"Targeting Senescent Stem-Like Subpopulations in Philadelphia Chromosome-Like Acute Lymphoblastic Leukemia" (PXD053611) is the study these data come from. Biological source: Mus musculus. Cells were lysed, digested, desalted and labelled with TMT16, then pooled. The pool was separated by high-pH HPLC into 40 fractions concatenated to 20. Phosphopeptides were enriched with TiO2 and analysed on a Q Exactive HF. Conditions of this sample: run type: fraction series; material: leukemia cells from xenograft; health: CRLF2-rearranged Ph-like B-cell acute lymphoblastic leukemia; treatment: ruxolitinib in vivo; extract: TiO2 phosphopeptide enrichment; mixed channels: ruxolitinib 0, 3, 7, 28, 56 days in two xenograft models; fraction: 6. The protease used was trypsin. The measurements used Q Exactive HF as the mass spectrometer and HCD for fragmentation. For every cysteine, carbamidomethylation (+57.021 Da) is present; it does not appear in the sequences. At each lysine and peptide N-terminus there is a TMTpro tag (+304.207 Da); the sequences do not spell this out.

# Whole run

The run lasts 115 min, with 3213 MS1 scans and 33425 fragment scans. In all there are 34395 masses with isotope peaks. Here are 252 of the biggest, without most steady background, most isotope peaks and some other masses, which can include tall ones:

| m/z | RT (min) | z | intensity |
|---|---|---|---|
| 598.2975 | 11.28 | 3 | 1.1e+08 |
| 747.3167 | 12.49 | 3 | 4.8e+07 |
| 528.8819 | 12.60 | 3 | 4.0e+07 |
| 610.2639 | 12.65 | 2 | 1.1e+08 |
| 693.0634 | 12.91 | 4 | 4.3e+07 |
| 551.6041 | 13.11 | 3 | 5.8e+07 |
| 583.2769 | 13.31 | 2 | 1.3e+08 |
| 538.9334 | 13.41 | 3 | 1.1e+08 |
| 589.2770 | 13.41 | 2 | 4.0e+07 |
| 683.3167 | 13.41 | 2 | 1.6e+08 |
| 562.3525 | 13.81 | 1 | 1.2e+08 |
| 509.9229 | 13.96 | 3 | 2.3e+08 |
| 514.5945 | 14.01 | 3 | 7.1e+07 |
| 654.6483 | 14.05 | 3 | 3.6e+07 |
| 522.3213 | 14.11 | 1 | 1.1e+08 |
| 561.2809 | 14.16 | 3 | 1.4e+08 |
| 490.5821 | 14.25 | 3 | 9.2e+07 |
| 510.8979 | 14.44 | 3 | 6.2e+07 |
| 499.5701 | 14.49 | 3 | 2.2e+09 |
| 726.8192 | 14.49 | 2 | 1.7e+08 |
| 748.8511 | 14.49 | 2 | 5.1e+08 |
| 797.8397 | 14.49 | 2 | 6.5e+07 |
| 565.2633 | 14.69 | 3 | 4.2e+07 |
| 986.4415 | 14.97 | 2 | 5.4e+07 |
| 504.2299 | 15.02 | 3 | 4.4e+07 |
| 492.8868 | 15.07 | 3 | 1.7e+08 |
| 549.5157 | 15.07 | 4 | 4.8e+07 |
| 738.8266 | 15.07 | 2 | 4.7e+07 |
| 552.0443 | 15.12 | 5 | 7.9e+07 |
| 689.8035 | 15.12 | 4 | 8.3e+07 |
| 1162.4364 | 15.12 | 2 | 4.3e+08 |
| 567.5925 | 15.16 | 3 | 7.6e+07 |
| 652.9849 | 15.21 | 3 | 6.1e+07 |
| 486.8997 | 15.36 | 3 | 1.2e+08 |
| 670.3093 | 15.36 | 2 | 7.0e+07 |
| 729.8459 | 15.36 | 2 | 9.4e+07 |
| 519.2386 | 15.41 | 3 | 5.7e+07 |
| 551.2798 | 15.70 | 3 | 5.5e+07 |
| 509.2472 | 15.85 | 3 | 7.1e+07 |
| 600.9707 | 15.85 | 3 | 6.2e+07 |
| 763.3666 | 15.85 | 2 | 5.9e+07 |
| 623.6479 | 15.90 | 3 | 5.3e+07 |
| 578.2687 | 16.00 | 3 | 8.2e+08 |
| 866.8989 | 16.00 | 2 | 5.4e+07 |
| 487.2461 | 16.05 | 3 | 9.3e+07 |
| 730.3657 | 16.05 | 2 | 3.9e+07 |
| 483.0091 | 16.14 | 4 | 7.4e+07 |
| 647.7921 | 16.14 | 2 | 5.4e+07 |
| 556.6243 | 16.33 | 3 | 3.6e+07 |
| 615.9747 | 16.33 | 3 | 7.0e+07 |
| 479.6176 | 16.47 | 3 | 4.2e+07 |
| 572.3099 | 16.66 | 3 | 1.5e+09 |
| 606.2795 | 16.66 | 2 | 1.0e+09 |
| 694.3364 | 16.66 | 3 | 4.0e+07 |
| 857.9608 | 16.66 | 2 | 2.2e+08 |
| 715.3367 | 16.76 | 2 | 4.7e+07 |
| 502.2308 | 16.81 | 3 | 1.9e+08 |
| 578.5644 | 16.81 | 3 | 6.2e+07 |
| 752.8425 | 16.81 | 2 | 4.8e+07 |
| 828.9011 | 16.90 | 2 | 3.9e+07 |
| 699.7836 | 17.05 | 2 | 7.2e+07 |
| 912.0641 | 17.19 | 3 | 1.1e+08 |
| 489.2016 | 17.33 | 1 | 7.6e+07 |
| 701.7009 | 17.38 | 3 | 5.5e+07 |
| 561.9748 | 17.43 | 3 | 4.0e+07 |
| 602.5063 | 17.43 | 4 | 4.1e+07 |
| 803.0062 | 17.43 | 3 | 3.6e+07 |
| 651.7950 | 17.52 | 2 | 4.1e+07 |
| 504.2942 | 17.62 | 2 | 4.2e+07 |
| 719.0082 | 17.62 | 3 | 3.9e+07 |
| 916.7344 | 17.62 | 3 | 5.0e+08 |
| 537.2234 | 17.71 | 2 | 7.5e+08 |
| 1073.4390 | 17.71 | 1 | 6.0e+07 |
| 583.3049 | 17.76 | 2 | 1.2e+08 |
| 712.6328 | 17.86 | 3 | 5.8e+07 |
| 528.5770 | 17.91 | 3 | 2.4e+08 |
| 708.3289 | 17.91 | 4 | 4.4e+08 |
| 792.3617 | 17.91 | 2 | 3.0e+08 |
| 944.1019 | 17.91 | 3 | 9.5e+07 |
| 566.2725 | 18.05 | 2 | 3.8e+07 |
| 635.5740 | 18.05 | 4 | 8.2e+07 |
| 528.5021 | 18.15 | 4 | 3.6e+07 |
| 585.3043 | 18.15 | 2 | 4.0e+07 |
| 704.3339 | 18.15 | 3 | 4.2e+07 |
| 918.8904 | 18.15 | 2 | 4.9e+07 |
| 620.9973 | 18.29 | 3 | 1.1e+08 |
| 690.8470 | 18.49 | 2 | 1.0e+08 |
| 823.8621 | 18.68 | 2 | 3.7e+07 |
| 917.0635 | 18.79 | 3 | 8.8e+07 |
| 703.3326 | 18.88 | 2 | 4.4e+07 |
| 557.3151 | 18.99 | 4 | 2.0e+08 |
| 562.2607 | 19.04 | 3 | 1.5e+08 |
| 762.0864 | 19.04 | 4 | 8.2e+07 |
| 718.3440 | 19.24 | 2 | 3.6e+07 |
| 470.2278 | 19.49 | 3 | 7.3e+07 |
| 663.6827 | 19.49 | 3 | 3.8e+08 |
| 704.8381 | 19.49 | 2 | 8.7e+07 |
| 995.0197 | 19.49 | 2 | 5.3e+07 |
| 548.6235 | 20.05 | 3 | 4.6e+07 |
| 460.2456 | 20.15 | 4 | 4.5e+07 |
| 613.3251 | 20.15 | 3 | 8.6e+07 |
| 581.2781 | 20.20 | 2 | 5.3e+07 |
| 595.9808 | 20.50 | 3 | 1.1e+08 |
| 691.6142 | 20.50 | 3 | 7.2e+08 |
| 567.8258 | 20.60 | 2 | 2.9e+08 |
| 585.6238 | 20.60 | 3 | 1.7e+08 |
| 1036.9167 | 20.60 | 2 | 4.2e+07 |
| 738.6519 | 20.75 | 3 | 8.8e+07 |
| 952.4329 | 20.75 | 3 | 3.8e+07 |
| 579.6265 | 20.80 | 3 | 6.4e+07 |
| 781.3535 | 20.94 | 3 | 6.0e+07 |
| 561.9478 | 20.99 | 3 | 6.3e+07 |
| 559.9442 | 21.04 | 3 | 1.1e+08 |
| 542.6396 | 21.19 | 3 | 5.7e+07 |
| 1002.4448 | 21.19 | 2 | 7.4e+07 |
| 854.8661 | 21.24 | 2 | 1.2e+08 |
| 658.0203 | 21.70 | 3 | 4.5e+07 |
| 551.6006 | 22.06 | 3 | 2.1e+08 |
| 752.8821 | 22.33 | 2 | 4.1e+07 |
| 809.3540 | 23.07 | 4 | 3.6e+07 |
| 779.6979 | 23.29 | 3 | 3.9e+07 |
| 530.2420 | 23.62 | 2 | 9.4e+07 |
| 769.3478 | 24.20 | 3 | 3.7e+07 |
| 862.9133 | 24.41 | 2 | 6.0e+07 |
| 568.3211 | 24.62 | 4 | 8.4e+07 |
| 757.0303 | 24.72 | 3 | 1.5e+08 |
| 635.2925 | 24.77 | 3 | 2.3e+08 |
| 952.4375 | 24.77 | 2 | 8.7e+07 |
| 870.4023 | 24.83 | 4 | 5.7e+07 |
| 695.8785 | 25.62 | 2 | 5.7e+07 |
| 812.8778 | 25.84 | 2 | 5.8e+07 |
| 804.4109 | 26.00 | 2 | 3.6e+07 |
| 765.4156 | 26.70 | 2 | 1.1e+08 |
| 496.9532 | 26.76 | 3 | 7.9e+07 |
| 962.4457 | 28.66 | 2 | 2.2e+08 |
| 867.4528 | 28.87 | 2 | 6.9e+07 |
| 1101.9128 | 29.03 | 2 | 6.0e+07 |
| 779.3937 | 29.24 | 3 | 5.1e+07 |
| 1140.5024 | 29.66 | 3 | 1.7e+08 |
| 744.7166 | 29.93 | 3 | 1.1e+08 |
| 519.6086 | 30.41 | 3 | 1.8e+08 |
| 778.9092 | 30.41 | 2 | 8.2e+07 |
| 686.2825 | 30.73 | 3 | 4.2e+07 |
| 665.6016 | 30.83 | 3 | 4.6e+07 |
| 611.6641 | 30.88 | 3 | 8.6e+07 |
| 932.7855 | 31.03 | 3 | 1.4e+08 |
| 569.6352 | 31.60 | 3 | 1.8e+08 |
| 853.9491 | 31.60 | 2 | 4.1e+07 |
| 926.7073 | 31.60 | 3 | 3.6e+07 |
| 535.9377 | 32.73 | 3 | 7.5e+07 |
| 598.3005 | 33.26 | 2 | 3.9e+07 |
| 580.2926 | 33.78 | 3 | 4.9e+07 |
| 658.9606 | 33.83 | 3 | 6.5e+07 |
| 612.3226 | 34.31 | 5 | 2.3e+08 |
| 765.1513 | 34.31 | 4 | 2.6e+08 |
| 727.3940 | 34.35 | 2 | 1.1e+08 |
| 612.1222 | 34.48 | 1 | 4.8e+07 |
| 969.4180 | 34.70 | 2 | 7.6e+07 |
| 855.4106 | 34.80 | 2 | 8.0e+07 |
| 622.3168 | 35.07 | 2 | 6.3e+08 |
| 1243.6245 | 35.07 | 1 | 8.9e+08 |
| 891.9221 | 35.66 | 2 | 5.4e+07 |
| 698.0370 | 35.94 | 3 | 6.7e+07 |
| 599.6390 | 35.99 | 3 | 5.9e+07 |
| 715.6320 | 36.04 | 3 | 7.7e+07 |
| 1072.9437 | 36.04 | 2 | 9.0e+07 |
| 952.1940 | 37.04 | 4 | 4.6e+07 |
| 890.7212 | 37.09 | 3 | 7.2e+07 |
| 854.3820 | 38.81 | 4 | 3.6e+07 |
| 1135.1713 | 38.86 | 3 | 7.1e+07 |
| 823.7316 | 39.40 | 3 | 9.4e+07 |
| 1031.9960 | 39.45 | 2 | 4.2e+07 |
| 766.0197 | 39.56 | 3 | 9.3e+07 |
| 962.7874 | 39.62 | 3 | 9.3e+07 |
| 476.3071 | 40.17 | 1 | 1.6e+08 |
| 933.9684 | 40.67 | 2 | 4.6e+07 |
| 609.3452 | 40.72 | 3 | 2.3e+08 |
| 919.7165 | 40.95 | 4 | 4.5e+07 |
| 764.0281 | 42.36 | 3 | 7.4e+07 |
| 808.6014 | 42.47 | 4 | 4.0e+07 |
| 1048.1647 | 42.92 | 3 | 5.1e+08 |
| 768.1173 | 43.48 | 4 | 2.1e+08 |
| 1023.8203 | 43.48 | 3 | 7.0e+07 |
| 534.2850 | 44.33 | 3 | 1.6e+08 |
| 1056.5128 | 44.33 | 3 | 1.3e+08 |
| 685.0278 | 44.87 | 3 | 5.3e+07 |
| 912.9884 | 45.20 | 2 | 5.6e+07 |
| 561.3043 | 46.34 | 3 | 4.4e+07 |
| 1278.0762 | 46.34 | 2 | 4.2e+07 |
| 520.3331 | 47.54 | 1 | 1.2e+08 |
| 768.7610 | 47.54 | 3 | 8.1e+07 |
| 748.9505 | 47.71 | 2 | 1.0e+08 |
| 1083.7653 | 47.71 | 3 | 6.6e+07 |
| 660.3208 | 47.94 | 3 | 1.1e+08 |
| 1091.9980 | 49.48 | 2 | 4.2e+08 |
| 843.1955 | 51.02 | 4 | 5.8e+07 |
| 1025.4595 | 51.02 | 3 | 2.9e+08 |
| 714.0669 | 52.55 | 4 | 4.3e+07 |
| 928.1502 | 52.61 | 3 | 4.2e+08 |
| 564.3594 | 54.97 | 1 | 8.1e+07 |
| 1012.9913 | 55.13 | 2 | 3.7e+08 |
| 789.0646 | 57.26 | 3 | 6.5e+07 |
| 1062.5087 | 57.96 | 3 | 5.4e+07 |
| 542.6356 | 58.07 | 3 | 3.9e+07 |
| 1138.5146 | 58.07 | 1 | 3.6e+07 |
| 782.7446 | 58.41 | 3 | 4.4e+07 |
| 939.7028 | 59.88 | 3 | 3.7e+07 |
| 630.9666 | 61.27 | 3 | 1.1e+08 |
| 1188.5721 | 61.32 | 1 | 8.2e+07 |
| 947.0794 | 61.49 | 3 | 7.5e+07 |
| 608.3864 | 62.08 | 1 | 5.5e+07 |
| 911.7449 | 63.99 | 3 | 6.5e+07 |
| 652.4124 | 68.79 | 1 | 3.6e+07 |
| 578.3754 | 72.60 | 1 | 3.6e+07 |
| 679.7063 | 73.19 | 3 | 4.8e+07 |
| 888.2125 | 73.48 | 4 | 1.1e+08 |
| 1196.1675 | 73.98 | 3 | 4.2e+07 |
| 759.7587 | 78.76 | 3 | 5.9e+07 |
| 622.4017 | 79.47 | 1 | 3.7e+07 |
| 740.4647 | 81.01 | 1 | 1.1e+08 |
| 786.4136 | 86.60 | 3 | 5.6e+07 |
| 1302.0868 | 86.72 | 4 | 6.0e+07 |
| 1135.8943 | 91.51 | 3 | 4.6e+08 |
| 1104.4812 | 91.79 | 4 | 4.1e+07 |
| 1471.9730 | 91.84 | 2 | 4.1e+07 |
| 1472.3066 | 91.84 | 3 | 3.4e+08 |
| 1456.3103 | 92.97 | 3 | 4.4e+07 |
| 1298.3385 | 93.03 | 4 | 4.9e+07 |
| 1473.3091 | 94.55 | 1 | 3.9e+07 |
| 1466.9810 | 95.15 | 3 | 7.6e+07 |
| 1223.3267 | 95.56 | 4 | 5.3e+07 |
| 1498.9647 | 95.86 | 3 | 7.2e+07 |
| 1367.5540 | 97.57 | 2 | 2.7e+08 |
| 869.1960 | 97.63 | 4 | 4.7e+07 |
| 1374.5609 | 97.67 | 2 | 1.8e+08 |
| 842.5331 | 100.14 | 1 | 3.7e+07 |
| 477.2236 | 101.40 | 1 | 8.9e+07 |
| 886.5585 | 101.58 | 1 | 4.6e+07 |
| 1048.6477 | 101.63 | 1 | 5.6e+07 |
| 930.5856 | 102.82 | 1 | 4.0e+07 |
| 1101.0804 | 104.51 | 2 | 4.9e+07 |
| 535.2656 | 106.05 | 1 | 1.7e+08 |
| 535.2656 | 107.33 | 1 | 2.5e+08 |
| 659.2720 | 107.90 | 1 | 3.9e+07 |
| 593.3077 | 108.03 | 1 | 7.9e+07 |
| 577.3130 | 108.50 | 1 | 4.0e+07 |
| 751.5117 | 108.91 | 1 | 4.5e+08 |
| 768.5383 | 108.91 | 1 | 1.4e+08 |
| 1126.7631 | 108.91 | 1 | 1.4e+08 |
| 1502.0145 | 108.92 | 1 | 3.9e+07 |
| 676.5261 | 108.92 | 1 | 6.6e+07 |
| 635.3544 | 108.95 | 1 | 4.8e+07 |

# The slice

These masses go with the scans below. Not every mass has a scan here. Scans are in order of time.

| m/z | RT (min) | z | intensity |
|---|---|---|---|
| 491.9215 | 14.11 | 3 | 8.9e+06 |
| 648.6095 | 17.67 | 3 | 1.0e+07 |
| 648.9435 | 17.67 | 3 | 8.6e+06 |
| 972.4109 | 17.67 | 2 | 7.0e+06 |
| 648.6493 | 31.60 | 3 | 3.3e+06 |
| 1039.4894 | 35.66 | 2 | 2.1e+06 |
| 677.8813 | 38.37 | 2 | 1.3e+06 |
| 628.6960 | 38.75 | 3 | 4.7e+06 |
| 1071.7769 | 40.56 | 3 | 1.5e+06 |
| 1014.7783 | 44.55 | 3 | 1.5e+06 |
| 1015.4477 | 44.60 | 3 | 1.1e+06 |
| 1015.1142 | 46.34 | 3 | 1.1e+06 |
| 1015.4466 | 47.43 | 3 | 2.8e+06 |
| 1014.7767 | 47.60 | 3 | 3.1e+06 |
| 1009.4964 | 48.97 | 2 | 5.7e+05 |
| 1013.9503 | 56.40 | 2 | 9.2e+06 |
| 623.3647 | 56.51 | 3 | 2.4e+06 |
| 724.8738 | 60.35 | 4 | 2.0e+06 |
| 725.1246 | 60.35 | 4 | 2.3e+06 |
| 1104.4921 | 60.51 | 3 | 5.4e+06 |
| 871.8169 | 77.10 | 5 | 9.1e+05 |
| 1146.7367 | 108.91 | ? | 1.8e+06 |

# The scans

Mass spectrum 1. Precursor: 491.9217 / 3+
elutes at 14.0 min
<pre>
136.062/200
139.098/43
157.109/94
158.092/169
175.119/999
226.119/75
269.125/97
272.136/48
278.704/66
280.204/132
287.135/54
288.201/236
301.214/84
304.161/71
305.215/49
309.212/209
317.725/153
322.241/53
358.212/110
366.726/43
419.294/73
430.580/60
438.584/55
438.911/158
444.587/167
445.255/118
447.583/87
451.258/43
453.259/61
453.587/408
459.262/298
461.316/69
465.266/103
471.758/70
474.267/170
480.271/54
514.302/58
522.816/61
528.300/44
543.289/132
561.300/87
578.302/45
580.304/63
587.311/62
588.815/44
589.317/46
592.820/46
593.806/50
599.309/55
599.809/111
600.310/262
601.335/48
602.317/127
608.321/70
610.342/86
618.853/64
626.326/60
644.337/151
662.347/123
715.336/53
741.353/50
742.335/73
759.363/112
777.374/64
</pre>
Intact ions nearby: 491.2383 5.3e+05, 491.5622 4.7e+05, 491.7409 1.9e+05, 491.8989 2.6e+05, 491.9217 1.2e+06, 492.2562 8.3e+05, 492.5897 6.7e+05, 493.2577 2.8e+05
Fragment matches: y1 = 175.119, y2 = 304.161, y4 = 474.267, y5 = 561.300, b1 = 461.316, b2++ = 309.212, b3++ = 366.726, y1-H2O = 157.109, y1-NH3 = 158.092, y2-NH3 = 287.135, y5-H2O = 543.289, y6-H3PO4 = 644.337, y7-H3PO4 = 759.363, b3-NH3++ = 358.212, b6-H3PO4++ = 480.271, b8-H3PO4++ = 601.335, precursor-H3PO4+++ = 459.262, whole tag = 305.215
Assignment: RRDT(+79.97)SGLER, 55%; RRDTS(+79.97)GLER, 45%

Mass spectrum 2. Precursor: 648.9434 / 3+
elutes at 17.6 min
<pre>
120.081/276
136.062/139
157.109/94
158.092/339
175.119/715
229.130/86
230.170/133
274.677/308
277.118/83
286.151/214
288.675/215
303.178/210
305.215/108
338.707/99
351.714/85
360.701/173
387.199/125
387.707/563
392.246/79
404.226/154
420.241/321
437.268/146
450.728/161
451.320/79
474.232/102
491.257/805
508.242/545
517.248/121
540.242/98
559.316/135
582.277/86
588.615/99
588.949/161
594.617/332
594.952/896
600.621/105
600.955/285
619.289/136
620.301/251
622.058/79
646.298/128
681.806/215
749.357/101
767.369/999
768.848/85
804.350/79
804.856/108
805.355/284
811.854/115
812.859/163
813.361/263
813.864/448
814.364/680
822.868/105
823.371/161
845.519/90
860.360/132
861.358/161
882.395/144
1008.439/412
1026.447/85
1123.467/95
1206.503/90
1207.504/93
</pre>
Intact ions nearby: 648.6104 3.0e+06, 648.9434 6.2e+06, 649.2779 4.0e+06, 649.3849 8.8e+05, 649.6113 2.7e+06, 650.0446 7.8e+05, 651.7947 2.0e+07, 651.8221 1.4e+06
Fragment matches: y1 = 175.119, y3 = 303.178, y4 = 404.226, y5 = 491.257, y6 = 620.301, y7 = 767.369, y8 = 882.395, b1 = 420.241, b2++ = 288.675, y1-H2O = 157.109, y1-NH3 = 158.092, y2-NH3 = 229.130, y3-NH3 = 286.151, y4-NH3 = 387.199, y5-NH3 = 474.232, y7-H2O = 749.357, y10-H3PO4 = 1008.439, y11-H3PO4 = 1123.467, b2-NH3 = 559.316, b7-H3PO4++ = 540.242, a1 = 392.246, FE internal = 277.118, immonium F = 120.081, whole tag = 305.215
Assignment: DRM(+15.99)DGS(+79.97)DFESTGAR via the M+1 peak, 99%

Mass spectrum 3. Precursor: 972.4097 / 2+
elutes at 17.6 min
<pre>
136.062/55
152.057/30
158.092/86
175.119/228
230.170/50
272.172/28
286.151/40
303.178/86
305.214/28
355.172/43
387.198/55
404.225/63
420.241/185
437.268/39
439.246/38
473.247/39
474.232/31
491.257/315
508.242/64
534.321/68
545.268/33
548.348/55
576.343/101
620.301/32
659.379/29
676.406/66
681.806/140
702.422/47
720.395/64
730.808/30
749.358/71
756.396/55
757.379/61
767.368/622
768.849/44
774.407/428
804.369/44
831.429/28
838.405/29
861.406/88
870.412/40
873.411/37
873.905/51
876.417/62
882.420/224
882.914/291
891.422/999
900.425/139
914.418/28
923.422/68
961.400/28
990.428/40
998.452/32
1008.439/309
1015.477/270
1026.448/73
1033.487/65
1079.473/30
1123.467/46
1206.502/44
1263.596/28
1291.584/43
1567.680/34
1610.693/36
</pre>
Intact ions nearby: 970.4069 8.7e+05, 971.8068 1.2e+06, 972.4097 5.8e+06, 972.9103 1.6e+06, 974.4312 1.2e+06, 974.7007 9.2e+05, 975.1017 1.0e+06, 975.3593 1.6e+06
Fragment matches: y1 = 175.119, y3 = 303.178, y4 = 404.225, y5 = 491.257, y6 = 620.301, y7 = 767.368, b1 = 420.241, b2 = 576.343, b4 = 838.405, y1-NH3 = 158.092, y3-NH3 = 286.151, y4-NH3 = 387.198, y5-H2O = 473.247, y5-NH3 = 474.232, y7-H2O = 749.358, y10-H3PO4 = 1008.439, y11-H3PO4 = 1123.467, b3-CH4SO = 659.379, b4-CH4SO = 774.407, b5-CH4SO = 831.429, b7-H3PO4 = 1079.473, a2 = 548.348, precursor-H3PO4++ = 923.422, whole tag = 305.214
Assignment: DRM(+15.99)DGS(+79.97)DFESTGAR, 99%

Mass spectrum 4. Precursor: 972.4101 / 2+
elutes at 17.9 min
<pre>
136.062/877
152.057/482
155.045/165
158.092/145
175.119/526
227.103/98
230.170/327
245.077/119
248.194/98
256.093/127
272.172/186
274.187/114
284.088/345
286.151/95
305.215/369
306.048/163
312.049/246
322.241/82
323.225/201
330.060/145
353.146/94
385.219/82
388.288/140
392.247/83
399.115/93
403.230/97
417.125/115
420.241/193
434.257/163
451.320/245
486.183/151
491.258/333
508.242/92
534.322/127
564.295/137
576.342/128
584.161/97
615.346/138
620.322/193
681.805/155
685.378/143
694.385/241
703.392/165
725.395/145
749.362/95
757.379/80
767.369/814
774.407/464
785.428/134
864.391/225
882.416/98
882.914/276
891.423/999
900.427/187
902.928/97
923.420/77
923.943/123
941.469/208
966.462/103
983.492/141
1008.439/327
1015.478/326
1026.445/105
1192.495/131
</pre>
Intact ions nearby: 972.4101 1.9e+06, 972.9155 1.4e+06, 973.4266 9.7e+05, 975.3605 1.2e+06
The same precursor as scan 3 and at about the same time. Shared peaks include that scan's b1, b2, y1, y5 and y7.
Fragment matches: y1 = 175.119, y5 = 491.258, y7 = 767.369, b1 = 420.241, b2 = 576.342, y1-NH3 = 158.092, y3-NH3 = 286.151, y7-H2O = 749.362, y8-H2O = 864.391, y10-H3PO4 = 1008.439, b4-CH4SO = 774.407, a1 = 392.247, precursor-H3PO4++ = 923.420, whole tag = 305.215
Assignment: DRM(+15.99)DGS(+79.97)DFESTGAR, 90%

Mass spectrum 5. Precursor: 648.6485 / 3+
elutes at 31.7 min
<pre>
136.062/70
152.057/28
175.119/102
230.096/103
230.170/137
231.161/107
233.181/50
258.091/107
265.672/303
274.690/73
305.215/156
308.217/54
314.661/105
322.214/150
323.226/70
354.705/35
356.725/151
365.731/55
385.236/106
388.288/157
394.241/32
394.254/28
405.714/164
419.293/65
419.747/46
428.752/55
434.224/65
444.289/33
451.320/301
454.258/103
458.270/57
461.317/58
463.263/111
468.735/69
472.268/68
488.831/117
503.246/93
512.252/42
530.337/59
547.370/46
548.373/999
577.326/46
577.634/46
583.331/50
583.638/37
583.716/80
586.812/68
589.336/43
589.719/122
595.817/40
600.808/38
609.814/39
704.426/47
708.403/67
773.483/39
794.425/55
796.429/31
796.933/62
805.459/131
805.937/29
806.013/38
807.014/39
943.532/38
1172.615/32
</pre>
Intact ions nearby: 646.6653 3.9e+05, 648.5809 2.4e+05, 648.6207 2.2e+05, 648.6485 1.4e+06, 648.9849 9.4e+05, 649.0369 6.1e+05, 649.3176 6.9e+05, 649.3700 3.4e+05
Fragment matches: y1 = 451.320, y2 = 548.373, y2++ = 274.690, y3 = 708.403, y3++ = 354.705, y4 = 805.459, b1 = 461.317, b1++ = 231.161, b2++ = 314.661, b2-H3PO4 = 530.337, b2-H3PO4++ = 265.672, b3-H3PO4++ = 322.214, b4-H3PO4++ = 405.714, b5-H3PO4++ = 434.224, PC-CO internal = 230.096, PC internal = 258.091, whole tag = 305.215
Assignment: RS(+79.97)LS(+79.97)GSSPCPK, 45%; RS(+79.97)LSGSS(+79.97)PCPK, 40%; RS(+79.97)LSGS(+79.97)SPCPK, 10%

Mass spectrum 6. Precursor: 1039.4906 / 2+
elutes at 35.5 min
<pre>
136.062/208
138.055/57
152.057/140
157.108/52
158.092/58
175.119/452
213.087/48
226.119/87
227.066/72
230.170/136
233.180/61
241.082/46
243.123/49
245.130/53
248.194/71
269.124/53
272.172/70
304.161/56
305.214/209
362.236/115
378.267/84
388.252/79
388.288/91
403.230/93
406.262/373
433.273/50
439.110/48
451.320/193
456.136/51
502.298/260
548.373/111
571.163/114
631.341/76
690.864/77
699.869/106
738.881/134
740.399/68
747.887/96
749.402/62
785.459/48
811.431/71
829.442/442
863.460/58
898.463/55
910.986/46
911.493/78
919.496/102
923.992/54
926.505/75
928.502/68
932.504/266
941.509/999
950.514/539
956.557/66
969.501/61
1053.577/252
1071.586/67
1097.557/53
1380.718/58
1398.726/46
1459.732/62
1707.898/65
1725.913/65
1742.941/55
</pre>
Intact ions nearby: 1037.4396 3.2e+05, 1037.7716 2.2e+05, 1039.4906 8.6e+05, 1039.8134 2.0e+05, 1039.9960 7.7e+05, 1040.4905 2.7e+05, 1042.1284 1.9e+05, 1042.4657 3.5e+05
Fragment matches: y1 = 175.119, y2 = 304.161, y3 = 403.230, y4 = 502.298, y5 = 631.341, y7 = 829.442, y1-H2O = 157.108, y1-NH3 = 158.092, y7-H2O = 811.431, y8-H3PO4 = 898.463, y9-H3PO4 = 969.501, y10-H3PO4 = 1097.557, y14-H3PO4++ = 747.887, b5-H3PO4 = 785.459, whole tag = 305.214
Assignment: T(+79.97)PGSRQAS(+79.97)PTEVVER, 45%; TPGS(+79.97)RQAS(+79.97)PTEVVER, 40%; T(+79.97)PGSRQASPT(+79.97)EVVER, 5%

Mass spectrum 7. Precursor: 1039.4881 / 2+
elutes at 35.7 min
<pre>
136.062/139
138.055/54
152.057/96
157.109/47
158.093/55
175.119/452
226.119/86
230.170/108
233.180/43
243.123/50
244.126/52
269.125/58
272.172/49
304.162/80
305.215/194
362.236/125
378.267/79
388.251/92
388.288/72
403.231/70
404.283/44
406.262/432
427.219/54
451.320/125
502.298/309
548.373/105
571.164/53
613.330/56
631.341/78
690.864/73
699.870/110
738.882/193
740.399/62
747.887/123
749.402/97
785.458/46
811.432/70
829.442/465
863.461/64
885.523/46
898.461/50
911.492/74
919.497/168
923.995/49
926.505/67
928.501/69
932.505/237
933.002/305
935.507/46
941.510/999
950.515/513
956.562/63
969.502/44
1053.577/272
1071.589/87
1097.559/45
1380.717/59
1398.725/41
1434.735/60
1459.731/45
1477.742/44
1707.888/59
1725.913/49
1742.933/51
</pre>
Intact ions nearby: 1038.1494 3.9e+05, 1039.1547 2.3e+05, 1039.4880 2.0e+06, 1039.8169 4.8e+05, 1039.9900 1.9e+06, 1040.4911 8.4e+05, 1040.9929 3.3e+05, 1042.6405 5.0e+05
Fragment matches: y1 = 175.119, y2 = 304.162, y3 = 403.231, y4 = 502.298, y5 = 631.341, y7 = 829.442, y1-H2O = 157.109, y1-NH3 = 158.093, y5-H2O = 613.330, y7-H2O = 811.432, y8-H3PO4 = 898.461, y9-H3PO4 = 969.502, y10-H3PO4 = 1097.559, y14-H3PO4++ = 747.887, b5-H3PO4 = 785.458, PTEV internal = 427.219, whole tag = 305.215
Assignment: T(+79.97)PGSRQAS(+79.97)PTEVVER, 50%; TPGS(+79.97)RQAS(+79.97)PTEVVER, 35%; T(+79.97)PGSRQASPT(+79.97)EVVER, 10%

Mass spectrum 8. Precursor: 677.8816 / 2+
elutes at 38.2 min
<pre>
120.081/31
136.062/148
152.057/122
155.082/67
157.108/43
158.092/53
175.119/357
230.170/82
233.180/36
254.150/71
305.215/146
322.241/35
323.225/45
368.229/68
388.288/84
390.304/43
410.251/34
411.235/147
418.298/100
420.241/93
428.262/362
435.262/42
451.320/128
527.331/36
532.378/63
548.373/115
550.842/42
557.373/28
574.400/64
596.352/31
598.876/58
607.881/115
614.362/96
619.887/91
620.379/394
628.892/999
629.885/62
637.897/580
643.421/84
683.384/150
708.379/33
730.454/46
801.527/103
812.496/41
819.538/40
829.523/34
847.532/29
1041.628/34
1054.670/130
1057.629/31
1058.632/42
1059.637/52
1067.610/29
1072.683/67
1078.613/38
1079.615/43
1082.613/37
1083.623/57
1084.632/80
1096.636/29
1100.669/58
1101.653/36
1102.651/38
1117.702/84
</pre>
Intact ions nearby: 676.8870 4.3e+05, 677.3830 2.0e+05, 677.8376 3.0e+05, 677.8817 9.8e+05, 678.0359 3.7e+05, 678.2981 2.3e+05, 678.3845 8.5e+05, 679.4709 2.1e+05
Fragment matches: y1 = 175.119, y4 = 428.262, y5 = 527.331, y6 = 614.362, b1 = 418.298, b2 = 574.400, y1-H2O = 157.108, y1-NH3 = 158.092, y4-H2O = 410.251, y4-NH3 = 411.235, y6-H2O = 596.352, y7-H3PO4 = 683.384, b2-NH3 = 557.373, b3-H3PO4 = 643.421, b4-H3PO4 = 730.454, b5-H3PO4 = 829.523, a1 = 390.304, precursor-H3PO4++ = 628.892, PG internal = 155.082, VPG internal = 254.150, whole tag = 305.215
Assignment: LRS(+79.97)SVPGVR, 85%; LRSS(+79.97)VPGVR, 10%

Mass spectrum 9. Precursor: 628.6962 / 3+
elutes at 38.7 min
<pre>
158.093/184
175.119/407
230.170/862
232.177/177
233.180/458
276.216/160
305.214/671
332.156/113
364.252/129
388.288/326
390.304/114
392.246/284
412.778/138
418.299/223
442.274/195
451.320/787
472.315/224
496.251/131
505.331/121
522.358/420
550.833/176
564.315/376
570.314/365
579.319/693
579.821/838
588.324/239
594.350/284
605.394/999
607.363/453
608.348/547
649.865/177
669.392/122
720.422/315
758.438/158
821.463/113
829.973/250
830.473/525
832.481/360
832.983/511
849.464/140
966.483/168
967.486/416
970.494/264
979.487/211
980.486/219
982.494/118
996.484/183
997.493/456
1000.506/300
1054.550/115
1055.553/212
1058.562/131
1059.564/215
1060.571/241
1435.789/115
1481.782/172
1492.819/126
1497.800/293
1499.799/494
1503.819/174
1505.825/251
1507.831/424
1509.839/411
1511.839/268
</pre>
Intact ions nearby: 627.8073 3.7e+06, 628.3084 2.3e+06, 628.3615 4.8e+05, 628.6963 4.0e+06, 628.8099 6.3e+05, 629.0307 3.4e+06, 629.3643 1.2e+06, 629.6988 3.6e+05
Fragment matches: y1 = 451.320, y2 = 522.358, y3 = 669.392, b1 = 392.246, b2++ = 412.778, b5++ = 608.348, y2-NH3 = 505.331, y3-CH4SO = 605.394, y5-CH4SO = 849.464, a1 = 364.252, precursor-CH4SO+++ = 607.363, whole tag = 305.214
Assignment: SKFDEM(+15.99)AK, 90%

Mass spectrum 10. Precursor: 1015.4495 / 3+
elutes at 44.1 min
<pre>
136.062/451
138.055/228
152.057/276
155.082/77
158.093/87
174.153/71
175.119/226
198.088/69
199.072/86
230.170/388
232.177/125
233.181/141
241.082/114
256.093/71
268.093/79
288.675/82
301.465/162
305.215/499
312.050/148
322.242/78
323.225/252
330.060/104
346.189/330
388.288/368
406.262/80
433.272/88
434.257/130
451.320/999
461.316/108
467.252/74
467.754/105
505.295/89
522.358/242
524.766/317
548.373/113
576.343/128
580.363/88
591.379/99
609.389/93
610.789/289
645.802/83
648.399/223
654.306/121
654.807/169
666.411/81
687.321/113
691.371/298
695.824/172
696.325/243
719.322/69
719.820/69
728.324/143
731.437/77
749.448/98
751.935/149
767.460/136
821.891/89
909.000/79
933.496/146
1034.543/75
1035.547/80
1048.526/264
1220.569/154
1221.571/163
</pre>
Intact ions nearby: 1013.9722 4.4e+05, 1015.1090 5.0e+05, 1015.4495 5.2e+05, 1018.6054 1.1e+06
Fragment matches: y1 = 451.320, y2 = 522.358, y3 = 609.389, y4 = 666.411, y5 = 767.460, y9 = 1221.571, b1 = 461.316, b2 = 576.343, b2++ = 288.675, b3 = 691.371, b3++ = 346.189, b5 = 933.496, b5++ = 467.252, b6 = 1048.526, b6++ = 524.766, b8 = 1220.569, b8++ = 610.789, b9++ = 654.306, y3-H2O = 591.379, y4-H2O = 648.399, y5-H2O = 749.448, whole tag = 305.215, b5++ iso1 = 467.754, b9++ iso1 = 654.807
Assignment: RDDIEDGDSM(+15.99)ISS(+79.97)ATS(+79.97)DTGSAK via the M+2 peak, 25%; RDDIEDGDSM(+15.99)ISS(+79.97)AT(+79.97)SDTGSAK via the M+2 peak, 20%; RDDIEDGDSM(+15.99)IS(+79.97)S(+79.97)ATSDTGSAK via the M+2 peak, 15%; RDDIEDGDSM(+15.99)ISSAT(+79.97)S(+79.97)DTGSAK via the M+2 peak, 15%

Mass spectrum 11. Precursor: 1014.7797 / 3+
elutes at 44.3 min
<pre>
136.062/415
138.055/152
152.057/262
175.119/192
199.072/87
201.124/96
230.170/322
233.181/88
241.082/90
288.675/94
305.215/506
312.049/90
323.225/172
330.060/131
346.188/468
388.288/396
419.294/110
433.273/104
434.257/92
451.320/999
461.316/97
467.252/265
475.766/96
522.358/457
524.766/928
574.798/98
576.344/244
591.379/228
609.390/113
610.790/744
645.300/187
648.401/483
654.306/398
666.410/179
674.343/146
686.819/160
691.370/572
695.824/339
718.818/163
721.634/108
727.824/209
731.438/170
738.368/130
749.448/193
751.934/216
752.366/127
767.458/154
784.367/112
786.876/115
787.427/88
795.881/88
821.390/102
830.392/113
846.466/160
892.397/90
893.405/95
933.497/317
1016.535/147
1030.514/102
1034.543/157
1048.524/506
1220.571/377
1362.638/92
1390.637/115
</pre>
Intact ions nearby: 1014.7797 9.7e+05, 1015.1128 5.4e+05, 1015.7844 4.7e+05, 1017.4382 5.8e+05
Fragment matches: y1 = 451.320, y2 = 522.358, y3 = 609.390, y4 = 666.410, y5 = 767.458, b1 = 461.316, b2 = 576.344, b2++ = 288.675, b3 = 691.370, b3++ = 346.188, b5 = 933.497, b5++ = 467.252, b6 = 1048.524, b6++ = 524.766, b8 = 1220.571, b8++ = 610.790, b9++ = 654.306, b10++ = 727.824, b11++ = 784.367, y3-H2O = 591.379, y4-H2O = 648.401, y5-H2O = 749.448, b3-NH3 = 674.343, b4-NH3 = 787.427, b6-H2O = 1030.514, b9-H2O++ = 645.300, b10-CH4SO = 1390.637, b10-H2O++ = 718.818, IS internal = 201.124, whole tag = 305.215
Assignment: RDDIEDGDSM(+15.99)ISS(+79.97)ATS(+79.97)DTGSAK, 20%; RDDIEDGDSM(+15.99)ISSAT(+79.97)S(+79.97)DTGSAK, 20%; RDDIEDGDSM(+15.99)ISS(+79.97)AT(+79.97)SDTGSAK, 15%; RDDIEDGDSM(+15.99)IS(+79.97)SATS(+79.97)DTGSAK, 10%

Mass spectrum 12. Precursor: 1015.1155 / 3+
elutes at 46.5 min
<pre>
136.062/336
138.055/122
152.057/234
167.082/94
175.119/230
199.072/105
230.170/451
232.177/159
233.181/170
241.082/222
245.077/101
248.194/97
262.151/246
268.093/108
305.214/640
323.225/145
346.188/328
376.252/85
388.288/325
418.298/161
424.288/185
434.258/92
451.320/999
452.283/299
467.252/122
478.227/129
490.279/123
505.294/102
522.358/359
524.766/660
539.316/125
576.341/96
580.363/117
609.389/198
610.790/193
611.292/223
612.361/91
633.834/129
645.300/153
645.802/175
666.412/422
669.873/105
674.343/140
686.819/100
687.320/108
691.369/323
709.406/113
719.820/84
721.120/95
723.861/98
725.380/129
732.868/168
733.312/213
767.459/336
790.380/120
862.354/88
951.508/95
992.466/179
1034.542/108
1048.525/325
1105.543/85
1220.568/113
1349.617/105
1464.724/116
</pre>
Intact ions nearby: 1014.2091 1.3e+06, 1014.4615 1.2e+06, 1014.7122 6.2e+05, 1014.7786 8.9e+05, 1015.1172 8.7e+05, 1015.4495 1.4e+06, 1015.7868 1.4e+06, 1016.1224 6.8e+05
Fragment matches: y1 = 451.320, y2 = 522.358, y3 = 609.389, y4 = 666.412, y5 = 767.459, y9++ = 611.292, b2 = 576.341, b3 = 691.369, b3++ = 346.188, b5++ = 467.252, b6 = 1048.525, b6++ = 524.766, b7 = 1105.543, b8 = 1220.568, b8++ = 610.790, y7-H3PO4 = 951.508, y10-H2O++ = 645.802, b3-NH3 = 674.343, b9-H3PO4++ = 645.300, ED internal = 245.077, whole tag = 305.214
Assignment: RDDIEDGDS(+79.97)M(+15.99)ISSATS(+79.97)DTGSAK via the M+1 peak, 45%; RDDIEDGDS(+79.97)M(+15.99)IS(+79.97)SATSDTGSAK via the M+1 peak, 15%; RDDIEDGDS(+79.97)M(+15.99)ISS(+79.97)ATSDTGSAK via the M+1 peak, 10%; RDDIEDGDS(+79.97)M(+15.99)ISSAT(+79.97)SDTGSAK via the M+1 peak, 5%

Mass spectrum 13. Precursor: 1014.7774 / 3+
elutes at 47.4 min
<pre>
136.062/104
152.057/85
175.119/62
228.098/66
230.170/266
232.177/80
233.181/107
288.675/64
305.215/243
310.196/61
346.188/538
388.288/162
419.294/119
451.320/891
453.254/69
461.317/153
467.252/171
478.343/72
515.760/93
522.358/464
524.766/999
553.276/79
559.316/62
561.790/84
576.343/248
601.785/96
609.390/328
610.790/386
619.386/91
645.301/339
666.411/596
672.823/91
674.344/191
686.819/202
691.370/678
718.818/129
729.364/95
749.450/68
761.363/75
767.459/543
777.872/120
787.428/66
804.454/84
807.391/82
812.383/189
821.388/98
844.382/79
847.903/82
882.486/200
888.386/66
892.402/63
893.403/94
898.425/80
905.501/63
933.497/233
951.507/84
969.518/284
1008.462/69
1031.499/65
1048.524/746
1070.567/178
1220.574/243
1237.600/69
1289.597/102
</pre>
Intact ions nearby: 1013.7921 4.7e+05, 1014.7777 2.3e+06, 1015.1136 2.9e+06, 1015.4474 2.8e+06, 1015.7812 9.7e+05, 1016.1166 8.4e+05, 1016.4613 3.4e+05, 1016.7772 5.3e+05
Fragment matches: y1 = 451.320, y2 = 522.358, y3 = 609.390, y4 = 666.411, y5 = 767.459, y6 = 882.486, y7 = 969.518, y8 = 1070.567, b1 = 461.317, b2 = 576.343, b2++ = 288.675, b3 = 691.370, b3++ = 346.188, b4 = 804.454, b5 = 933.497, b5++ = 467.252, b6 = 1048.524, b6++ = 524.766, b7++ = 553.276, b8 = 1220.574, b8++ = 610.790, y5-H2O = 749.450, y7-H2O = 951.507, b2-NH3 = 559.316, b3-NH3 = 674.344, b4-NH3 = 787.428, b6-NH3 = 1031.499, b6-H2O++ = 515.760, b8-H2O++ = 601.785, b9-H3PO4 = 1289.597, b9-H3PO4++ = 645.301, b10-H3PO4++ = 718.818, a5 = 905.501, whole tag = 305.215
Assignment: RDDIEDGDS(+79.97)M(+15.99)ISS(+79.97)ATSDTGSAK, 50%; RDDIEDGDS(+79.97)M(+15.99)IS(+79.97)SATSDTGSAK, 45%

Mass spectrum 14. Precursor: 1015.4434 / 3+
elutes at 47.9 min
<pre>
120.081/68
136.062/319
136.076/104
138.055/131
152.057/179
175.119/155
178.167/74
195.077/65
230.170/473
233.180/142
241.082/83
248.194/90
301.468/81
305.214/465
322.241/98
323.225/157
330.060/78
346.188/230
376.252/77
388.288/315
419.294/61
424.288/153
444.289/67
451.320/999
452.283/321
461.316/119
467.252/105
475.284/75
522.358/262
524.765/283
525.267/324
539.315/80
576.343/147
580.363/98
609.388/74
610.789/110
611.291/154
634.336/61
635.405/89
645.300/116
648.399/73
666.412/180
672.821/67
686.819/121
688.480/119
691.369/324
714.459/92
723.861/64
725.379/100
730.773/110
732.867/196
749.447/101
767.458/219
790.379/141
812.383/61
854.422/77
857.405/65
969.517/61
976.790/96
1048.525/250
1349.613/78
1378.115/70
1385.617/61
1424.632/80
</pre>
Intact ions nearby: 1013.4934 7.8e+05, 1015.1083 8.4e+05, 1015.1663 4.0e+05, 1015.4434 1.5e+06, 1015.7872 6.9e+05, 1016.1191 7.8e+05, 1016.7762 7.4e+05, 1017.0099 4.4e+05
Fragment matches: y1 = 451.320, y2 = 522.358, y3 = 609.388, y4 = 666.412, y5 = 767.458, y7 = 969.517, b1 = 461.316, b2 = 576.343, b3 = 691.369, b3++ = 346.188, b5++ = 467.252, b6 = 1048.525, b6++ = 524.765, b8++ = 610.789, y4-H2O = 648.399, y5-H2O = 749.447, b9-H3PO4++ = 645.300, whole tag = 305.214, b6++ iso1 = 525.267, b8++ iso1 = 611.291
Assignment: RDDIEDGDS(+79.97)M(+15.99)IS(+79.97)SATSDTGSAK via the M+2 peak, 35%; RDDIEDGDS(+79.97)M(+15.99)ISS(+79.97)ATSDTGSAK via the M+2 peak, 35%; RDDIEDGDS(+79.97)M(+15.99)ISSAT(+79.97)SDTGSAK via the M+2 peak, 15%

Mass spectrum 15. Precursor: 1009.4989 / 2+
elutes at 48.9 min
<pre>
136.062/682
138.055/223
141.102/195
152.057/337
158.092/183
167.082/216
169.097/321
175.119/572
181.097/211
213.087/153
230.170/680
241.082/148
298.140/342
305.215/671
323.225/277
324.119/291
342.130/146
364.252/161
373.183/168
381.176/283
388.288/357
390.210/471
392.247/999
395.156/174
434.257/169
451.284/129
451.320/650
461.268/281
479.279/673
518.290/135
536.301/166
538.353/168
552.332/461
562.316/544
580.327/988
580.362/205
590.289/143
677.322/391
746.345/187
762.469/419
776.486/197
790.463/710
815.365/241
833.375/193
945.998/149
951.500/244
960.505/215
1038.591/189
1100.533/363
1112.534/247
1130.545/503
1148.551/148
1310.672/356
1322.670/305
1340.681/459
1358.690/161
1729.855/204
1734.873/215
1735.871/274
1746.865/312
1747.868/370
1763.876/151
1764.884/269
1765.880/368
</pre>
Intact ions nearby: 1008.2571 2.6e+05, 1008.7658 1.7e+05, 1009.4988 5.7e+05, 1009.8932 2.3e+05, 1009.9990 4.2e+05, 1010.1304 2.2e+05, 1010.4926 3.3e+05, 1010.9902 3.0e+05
Fragment matches: y1 = 175.119, y3 = 390.210, y5 = 590.289, y6 = 677.322, b1 = 392.247, b2 = 479.279, b3 = 580.327, b5 = 790.463, y1-NH3 = 158.092, y3-NH3 = 373.183, y7-H3PO4 = 746.345, y8-H3PO4 = 833.375, y11-H3PO4 = 1130.545, y13-H3PO4 = 1340.681, b2-H2O = 461.268, b3-H2O = 562.316, a1 = 364.252, a2 = 451.284, a3 = 552.332, a5 = 762.469, precursor-H3PO4++ = 960.505, whole tag = 305.215
Assignment: SSTPLPTVSS(+79.97)SAENTR, 60%; SSTPLPTVSSS(+79.97)AENTR, 15%; SSTPLPTVS(+79.97)SSAENTR, 10%

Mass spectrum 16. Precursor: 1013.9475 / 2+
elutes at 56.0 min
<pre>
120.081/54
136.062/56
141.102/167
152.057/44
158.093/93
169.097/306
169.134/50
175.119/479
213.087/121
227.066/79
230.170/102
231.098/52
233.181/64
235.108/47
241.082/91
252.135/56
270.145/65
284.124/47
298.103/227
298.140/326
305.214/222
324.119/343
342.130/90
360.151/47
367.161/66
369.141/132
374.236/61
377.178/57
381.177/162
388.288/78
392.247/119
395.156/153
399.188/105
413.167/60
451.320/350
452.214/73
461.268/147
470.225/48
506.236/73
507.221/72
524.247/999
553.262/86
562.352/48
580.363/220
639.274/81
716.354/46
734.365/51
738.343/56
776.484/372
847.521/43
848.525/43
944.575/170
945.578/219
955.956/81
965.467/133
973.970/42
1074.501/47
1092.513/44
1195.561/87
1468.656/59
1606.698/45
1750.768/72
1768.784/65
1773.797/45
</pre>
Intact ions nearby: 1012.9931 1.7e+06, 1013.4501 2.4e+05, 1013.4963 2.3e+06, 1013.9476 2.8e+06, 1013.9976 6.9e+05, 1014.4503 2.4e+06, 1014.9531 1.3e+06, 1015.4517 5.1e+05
Fragment matches: y1 = 175.119, y3 = 377.178, y4 = 524.247, y5 = 639.274, y6 = 738.343, y8 = 965.467, y10 = 1195.561, y13 = 1468.656, b1 = 392.247, y1-NH3 = 158.093, y3-NH3 = 360.151, y4-H2O = 506.236, y4-NH3 = 507.221, b2-H3PO4 = 461.268, b5-H3PO4 = 734.365, b8-H3PO4 = 1092.513, immonium F = 120.081, whole tag = 305.214
Assignment: SS(+79.97)GSETEQVVDFSDR, 90%; S(+79.97)SGSETEQVVDFSDR, 5%

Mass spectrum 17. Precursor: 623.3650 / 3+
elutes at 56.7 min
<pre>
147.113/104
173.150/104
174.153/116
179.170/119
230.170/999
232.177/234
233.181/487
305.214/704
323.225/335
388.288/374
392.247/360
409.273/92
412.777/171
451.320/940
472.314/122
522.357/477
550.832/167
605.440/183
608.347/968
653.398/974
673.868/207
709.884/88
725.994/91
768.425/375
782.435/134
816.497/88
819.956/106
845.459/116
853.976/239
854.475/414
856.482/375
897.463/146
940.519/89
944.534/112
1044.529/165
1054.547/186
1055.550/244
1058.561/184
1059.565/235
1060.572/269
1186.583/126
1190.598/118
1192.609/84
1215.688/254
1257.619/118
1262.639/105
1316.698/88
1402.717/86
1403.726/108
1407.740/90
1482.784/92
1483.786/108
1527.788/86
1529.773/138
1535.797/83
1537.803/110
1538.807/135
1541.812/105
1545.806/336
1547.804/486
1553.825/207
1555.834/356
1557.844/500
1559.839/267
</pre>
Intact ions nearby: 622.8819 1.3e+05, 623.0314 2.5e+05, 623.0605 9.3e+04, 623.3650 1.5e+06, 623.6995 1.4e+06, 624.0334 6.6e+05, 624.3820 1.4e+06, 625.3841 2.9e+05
Compared with scan 9, this peptide measures about 15.99 Da lighter. The peaks in common include that scan's b1, b2++, b5++, y1 and y2. Shifted by that mass: scan 9's y3 to 653.398.
Fragment matches: y1 = 451.320, y2 = 522.357, y3 = 653.398, y4 = 782.435, y5 = 897.463, y6 = 1044.529, b1 = 392.247, b2++ = 412.777, b5 = 1215.688, b5++ = 608.347, b6++ = 673.868, whole tag = 305.214
Assignment: SKFDEMAK, 99%

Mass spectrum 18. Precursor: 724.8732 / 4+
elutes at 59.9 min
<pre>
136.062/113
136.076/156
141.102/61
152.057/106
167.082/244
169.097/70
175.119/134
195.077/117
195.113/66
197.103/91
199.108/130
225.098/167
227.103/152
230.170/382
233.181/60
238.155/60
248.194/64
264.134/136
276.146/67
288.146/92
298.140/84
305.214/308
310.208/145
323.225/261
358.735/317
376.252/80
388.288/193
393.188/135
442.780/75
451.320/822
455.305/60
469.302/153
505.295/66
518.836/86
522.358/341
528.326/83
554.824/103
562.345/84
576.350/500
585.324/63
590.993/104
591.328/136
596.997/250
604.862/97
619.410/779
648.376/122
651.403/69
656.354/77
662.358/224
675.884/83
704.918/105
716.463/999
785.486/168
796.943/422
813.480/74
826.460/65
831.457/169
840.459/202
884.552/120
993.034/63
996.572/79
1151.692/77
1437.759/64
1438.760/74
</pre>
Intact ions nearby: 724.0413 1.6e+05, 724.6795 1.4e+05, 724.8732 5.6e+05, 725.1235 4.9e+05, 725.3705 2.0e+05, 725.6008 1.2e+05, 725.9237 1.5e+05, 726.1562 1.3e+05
Fragment matches: y1 = 451.320, y2 = 522.358, y3 = 619.410, y3++ = 310.208, y4 = 716.463, y4++ = 358.735, b3++ = 469.302, b4++ = 518.836, b5 = 1151.692, b5++ = 576.350, b6++ = 604.862, b7++ = 648.376, b8++ = 704.918, y5-H3PO4 = 785.486, y6-H3PO4 = 884.552, y6-H3PO4++ = 442.780, y8-H3PO4++ = 554.824, b10-H3PO4++ = 796.943, b11-H3PO4++ = 840.459, PA-CO internal = 141.102, PA internal = 169.097, PP internal = 195.113, SH-CO internal = 197.103, SH internal = 225.098, whole tag = 305.214
Assignment: KAEVDGSLS(+79.97)DSHVS(+79.97)PPAK, 95%

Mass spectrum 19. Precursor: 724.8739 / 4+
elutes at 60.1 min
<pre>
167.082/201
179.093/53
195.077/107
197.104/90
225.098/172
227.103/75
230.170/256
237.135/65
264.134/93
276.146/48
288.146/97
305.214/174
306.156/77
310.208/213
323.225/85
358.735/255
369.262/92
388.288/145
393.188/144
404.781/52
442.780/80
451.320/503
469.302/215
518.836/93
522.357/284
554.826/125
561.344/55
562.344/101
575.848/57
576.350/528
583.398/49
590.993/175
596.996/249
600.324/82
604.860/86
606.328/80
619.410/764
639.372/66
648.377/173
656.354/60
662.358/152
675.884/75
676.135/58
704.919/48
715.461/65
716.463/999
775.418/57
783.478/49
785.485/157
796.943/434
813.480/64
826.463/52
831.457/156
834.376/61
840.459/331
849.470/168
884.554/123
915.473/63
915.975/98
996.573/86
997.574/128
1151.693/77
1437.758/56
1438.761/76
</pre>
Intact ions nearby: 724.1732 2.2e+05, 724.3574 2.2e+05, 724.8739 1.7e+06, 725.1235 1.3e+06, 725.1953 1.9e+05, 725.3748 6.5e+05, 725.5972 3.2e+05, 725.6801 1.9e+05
Same precursor as scan 18 and at about the same time. The peaks in common include that scan's b7++, b8++, y1, y2, y3, y3++, y4 and y4++.
Fragment matches: y1 = 451.320, y2 = 522.357, y3 = 619.410, y3++ = 310.208, y4 = 716.463, y4++ = 358.735, b1++ = 369.262, b2++ = 404.781, b3++ = 469.302, b4++ = 518.836, b5 = 1151.693, b5++ = 576.350, b6++ = 604.860, b7++ = 648.377, b8++ = 704.919, y5-H3PO4 = 785.485, y6-H3PO4 = 884.554, y6-H3PO4++ = 442.780, y8-H3PO4++ = 554.826, b7-H2O++ = 639.372, b10-H3PO4++ = 796.943, b11-H3PO4++ = 840.459, SH-CO internal = 197.104, SH internal = 225.098, HV internal = 237.135, whole tag = 305.214
Assignment: KAEVDGSLS(+79.97)DSHVS(+79.97)PPAK, 90%; KAEVDGS(+79.97)LSDSHVS(+79.97)PPAK, 5%

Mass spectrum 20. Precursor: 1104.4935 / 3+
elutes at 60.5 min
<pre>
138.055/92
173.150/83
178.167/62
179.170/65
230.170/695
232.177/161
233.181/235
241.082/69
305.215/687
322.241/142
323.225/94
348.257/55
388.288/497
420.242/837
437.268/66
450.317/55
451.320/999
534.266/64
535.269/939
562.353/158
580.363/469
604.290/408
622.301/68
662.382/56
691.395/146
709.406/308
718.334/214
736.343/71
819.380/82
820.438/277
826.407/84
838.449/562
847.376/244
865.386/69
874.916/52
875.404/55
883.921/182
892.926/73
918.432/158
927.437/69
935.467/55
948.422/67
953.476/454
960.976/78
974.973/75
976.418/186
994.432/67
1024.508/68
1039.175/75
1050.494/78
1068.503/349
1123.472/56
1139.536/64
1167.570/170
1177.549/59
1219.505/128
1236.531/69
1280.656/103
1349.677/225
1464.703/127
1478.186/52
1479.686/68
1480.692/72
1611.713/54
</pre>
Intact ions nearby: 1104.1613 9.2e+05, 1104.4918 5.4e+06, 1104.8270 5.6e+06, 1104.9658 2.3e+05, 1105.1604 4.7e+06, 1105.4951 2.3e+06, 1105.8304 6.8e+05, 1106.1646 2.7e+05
Fragment matches: y1 = 451.320, y2 = 580.363, y3 = 709.406, y4 = 838.449, y5 = 953.476, y6 = 1068.503, y7 = 1167.570, y8 = 1280.656, b1 = 420.242, b2 = 535.269, y2-H2O = 562.353, y3-H2O = 691.395, y4-H2O = 820.438, y5-H2O = 935.467, y6-H2O = 1050.494, y9-H3PO4 = 1349.677, y10-H3PO4 = 1464.703, b3-H3PO4 = 604.290, b4-H3PO4 = 718.334, b5-H3PO4 = 847.376, b6-H3PO4 = 976.418, b8-H3PO4 = 1219.505, b9-H3PO4++ = 826.407, b10-H3PO4++ = 883.921, NKD internal = 662.382, whole tag = 305.215
Assignment: DDS(+79.97)NEEENKDS(+79.97)LVDDEEEK, 99%

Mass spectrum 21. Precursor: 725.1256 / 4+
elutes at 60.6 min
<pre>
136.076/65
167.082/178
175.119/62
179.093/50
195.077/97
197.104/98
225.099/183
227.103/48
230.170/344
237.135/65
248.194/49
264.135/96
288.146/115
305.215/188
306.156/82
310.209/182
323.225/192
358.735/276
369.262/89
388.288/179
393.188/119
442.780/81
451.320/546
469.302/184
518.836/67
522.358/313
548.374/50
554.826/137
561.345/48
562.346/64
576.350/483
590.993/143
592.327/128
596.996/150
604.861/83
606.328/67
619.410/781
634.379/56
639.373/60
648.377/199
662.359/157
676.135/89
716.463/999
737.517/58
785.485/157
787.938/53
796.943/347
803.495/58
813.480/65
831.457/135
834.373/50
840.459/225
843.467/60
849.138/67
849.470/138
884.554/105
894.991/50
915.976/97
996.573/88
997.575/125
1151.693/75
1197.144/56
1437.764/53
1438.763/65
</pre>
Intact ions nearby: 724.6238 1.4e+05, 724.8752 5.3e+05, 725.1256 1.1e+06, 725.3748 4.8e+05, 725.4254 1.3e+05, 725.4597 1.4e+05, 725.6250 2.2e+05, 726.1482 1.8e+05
Fragment matches: y1 = 451.320, y2 = 522.358, y3 = 619.410, y3++ = 310.209, y4 = 716.463, y4++ = 358.735, b1 = 737.517, b1++ = 369.262, b3++ = 469.302, b4++ = 518.836, b5 = 1151.693, b5++ = 576.350, b6++ = 604.861, b7++ = 648.377, y5-H3PO4 = 785.485, y6-H3PO4 = 884.554, y6-H3PO4++ = 442.780, y8-H3PO4++ = 554.826, b7-H2O++ = 639.373, b10-H3PO4++ = 796.943, b11-H3PO4++ = 840.459, SH-CO internal = 197.104, SH internal = 225.099, HV internal = 237.135, whole tag = 305.215
Assignment: KAEVDGSLS(+79.97)DSHVS(+79.97)PPAK via the M+1 peak, 75%; KAEVDGS(+79.97)LSDSHVS(+79.97)PPAK via the M+1 peak, 20%

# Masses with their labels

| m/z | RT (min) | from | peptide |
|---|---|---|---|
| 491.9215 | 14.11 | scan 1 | RRDT(+79.97)SGLER (site uncertain) |
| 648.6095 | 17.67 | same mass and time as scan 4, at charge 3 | DRM(+15.99)DGS(+79.97)DFESTGAR |
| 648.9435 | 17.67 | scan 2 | DRM(+15.99)DGS(+79.97)DFESTGAR via the M+1 peak |
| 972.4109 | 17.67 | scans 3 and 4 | DRM(+15.99)DGS(+79.97)DFESTGAR |
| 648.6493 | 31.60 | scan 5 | RS(+79.97)LS(+79.97)GSSPCPK (site uncertain) |
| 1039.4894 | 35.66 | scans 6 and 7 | T(+79.97)PGSRQAS(+79.97)PTEVVER (site uncertain) |
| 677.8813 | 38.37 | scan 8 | LRS(+79.97)SVPGVR (site uncertain) |
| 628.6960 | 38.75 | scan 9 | SKFDEM(+15.99)AK |
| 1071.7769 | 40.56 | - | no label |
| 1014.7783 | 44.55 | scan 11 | RDDIEDGDSM(+15.99)ISS(+79.97)ATS(+79.97)DTGSAK (only a guess) |
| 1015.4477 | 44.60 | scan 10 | RDDIEDGDSM(+15.99)ISS(+79.97)ATS(+79.97)DTGSAK via the M+2 peak (only a guess) |
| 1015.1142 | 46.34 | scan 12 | RDDIEDGDS(+79.97)M(+15.99)ISSATS(+79.97)DTGSAK via the M+1 peak (only a guess) |
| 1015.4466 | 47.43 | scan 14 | RDDIEDGDS(+79.97)M(+15.99)IS(+79.97)SATSDTGSAK via the M+2 peak (site uncertain) |
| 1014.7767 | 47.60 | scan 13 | RDDIEDGDS(+79.97)M(+15.99)ISS(+79.97)ATSDTGSAK (site uncertain) |
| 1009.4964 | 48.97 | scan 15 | SSTPLPTVSS(+79.97)SAENTR (site uncertain) |
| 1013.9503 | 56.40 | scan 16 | SS(+79.97)GSETEQVVDFSDR (site uncertain) |
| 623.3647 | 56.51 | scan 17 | SKFDEMAK |
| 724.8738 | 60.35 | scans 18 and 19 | KAEVDGSLS(+79.97)DSHVS(+79.97)PPAK |
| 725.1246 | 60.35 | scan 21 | KAEVDGSLS(+79.97)DSHVS(+79.97)PPAK via the M+1 peak (site uncertain) |
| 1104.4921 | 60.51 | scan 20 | DDS(+79.97)NEEENKDS(+79.97)LVDDEEEK |
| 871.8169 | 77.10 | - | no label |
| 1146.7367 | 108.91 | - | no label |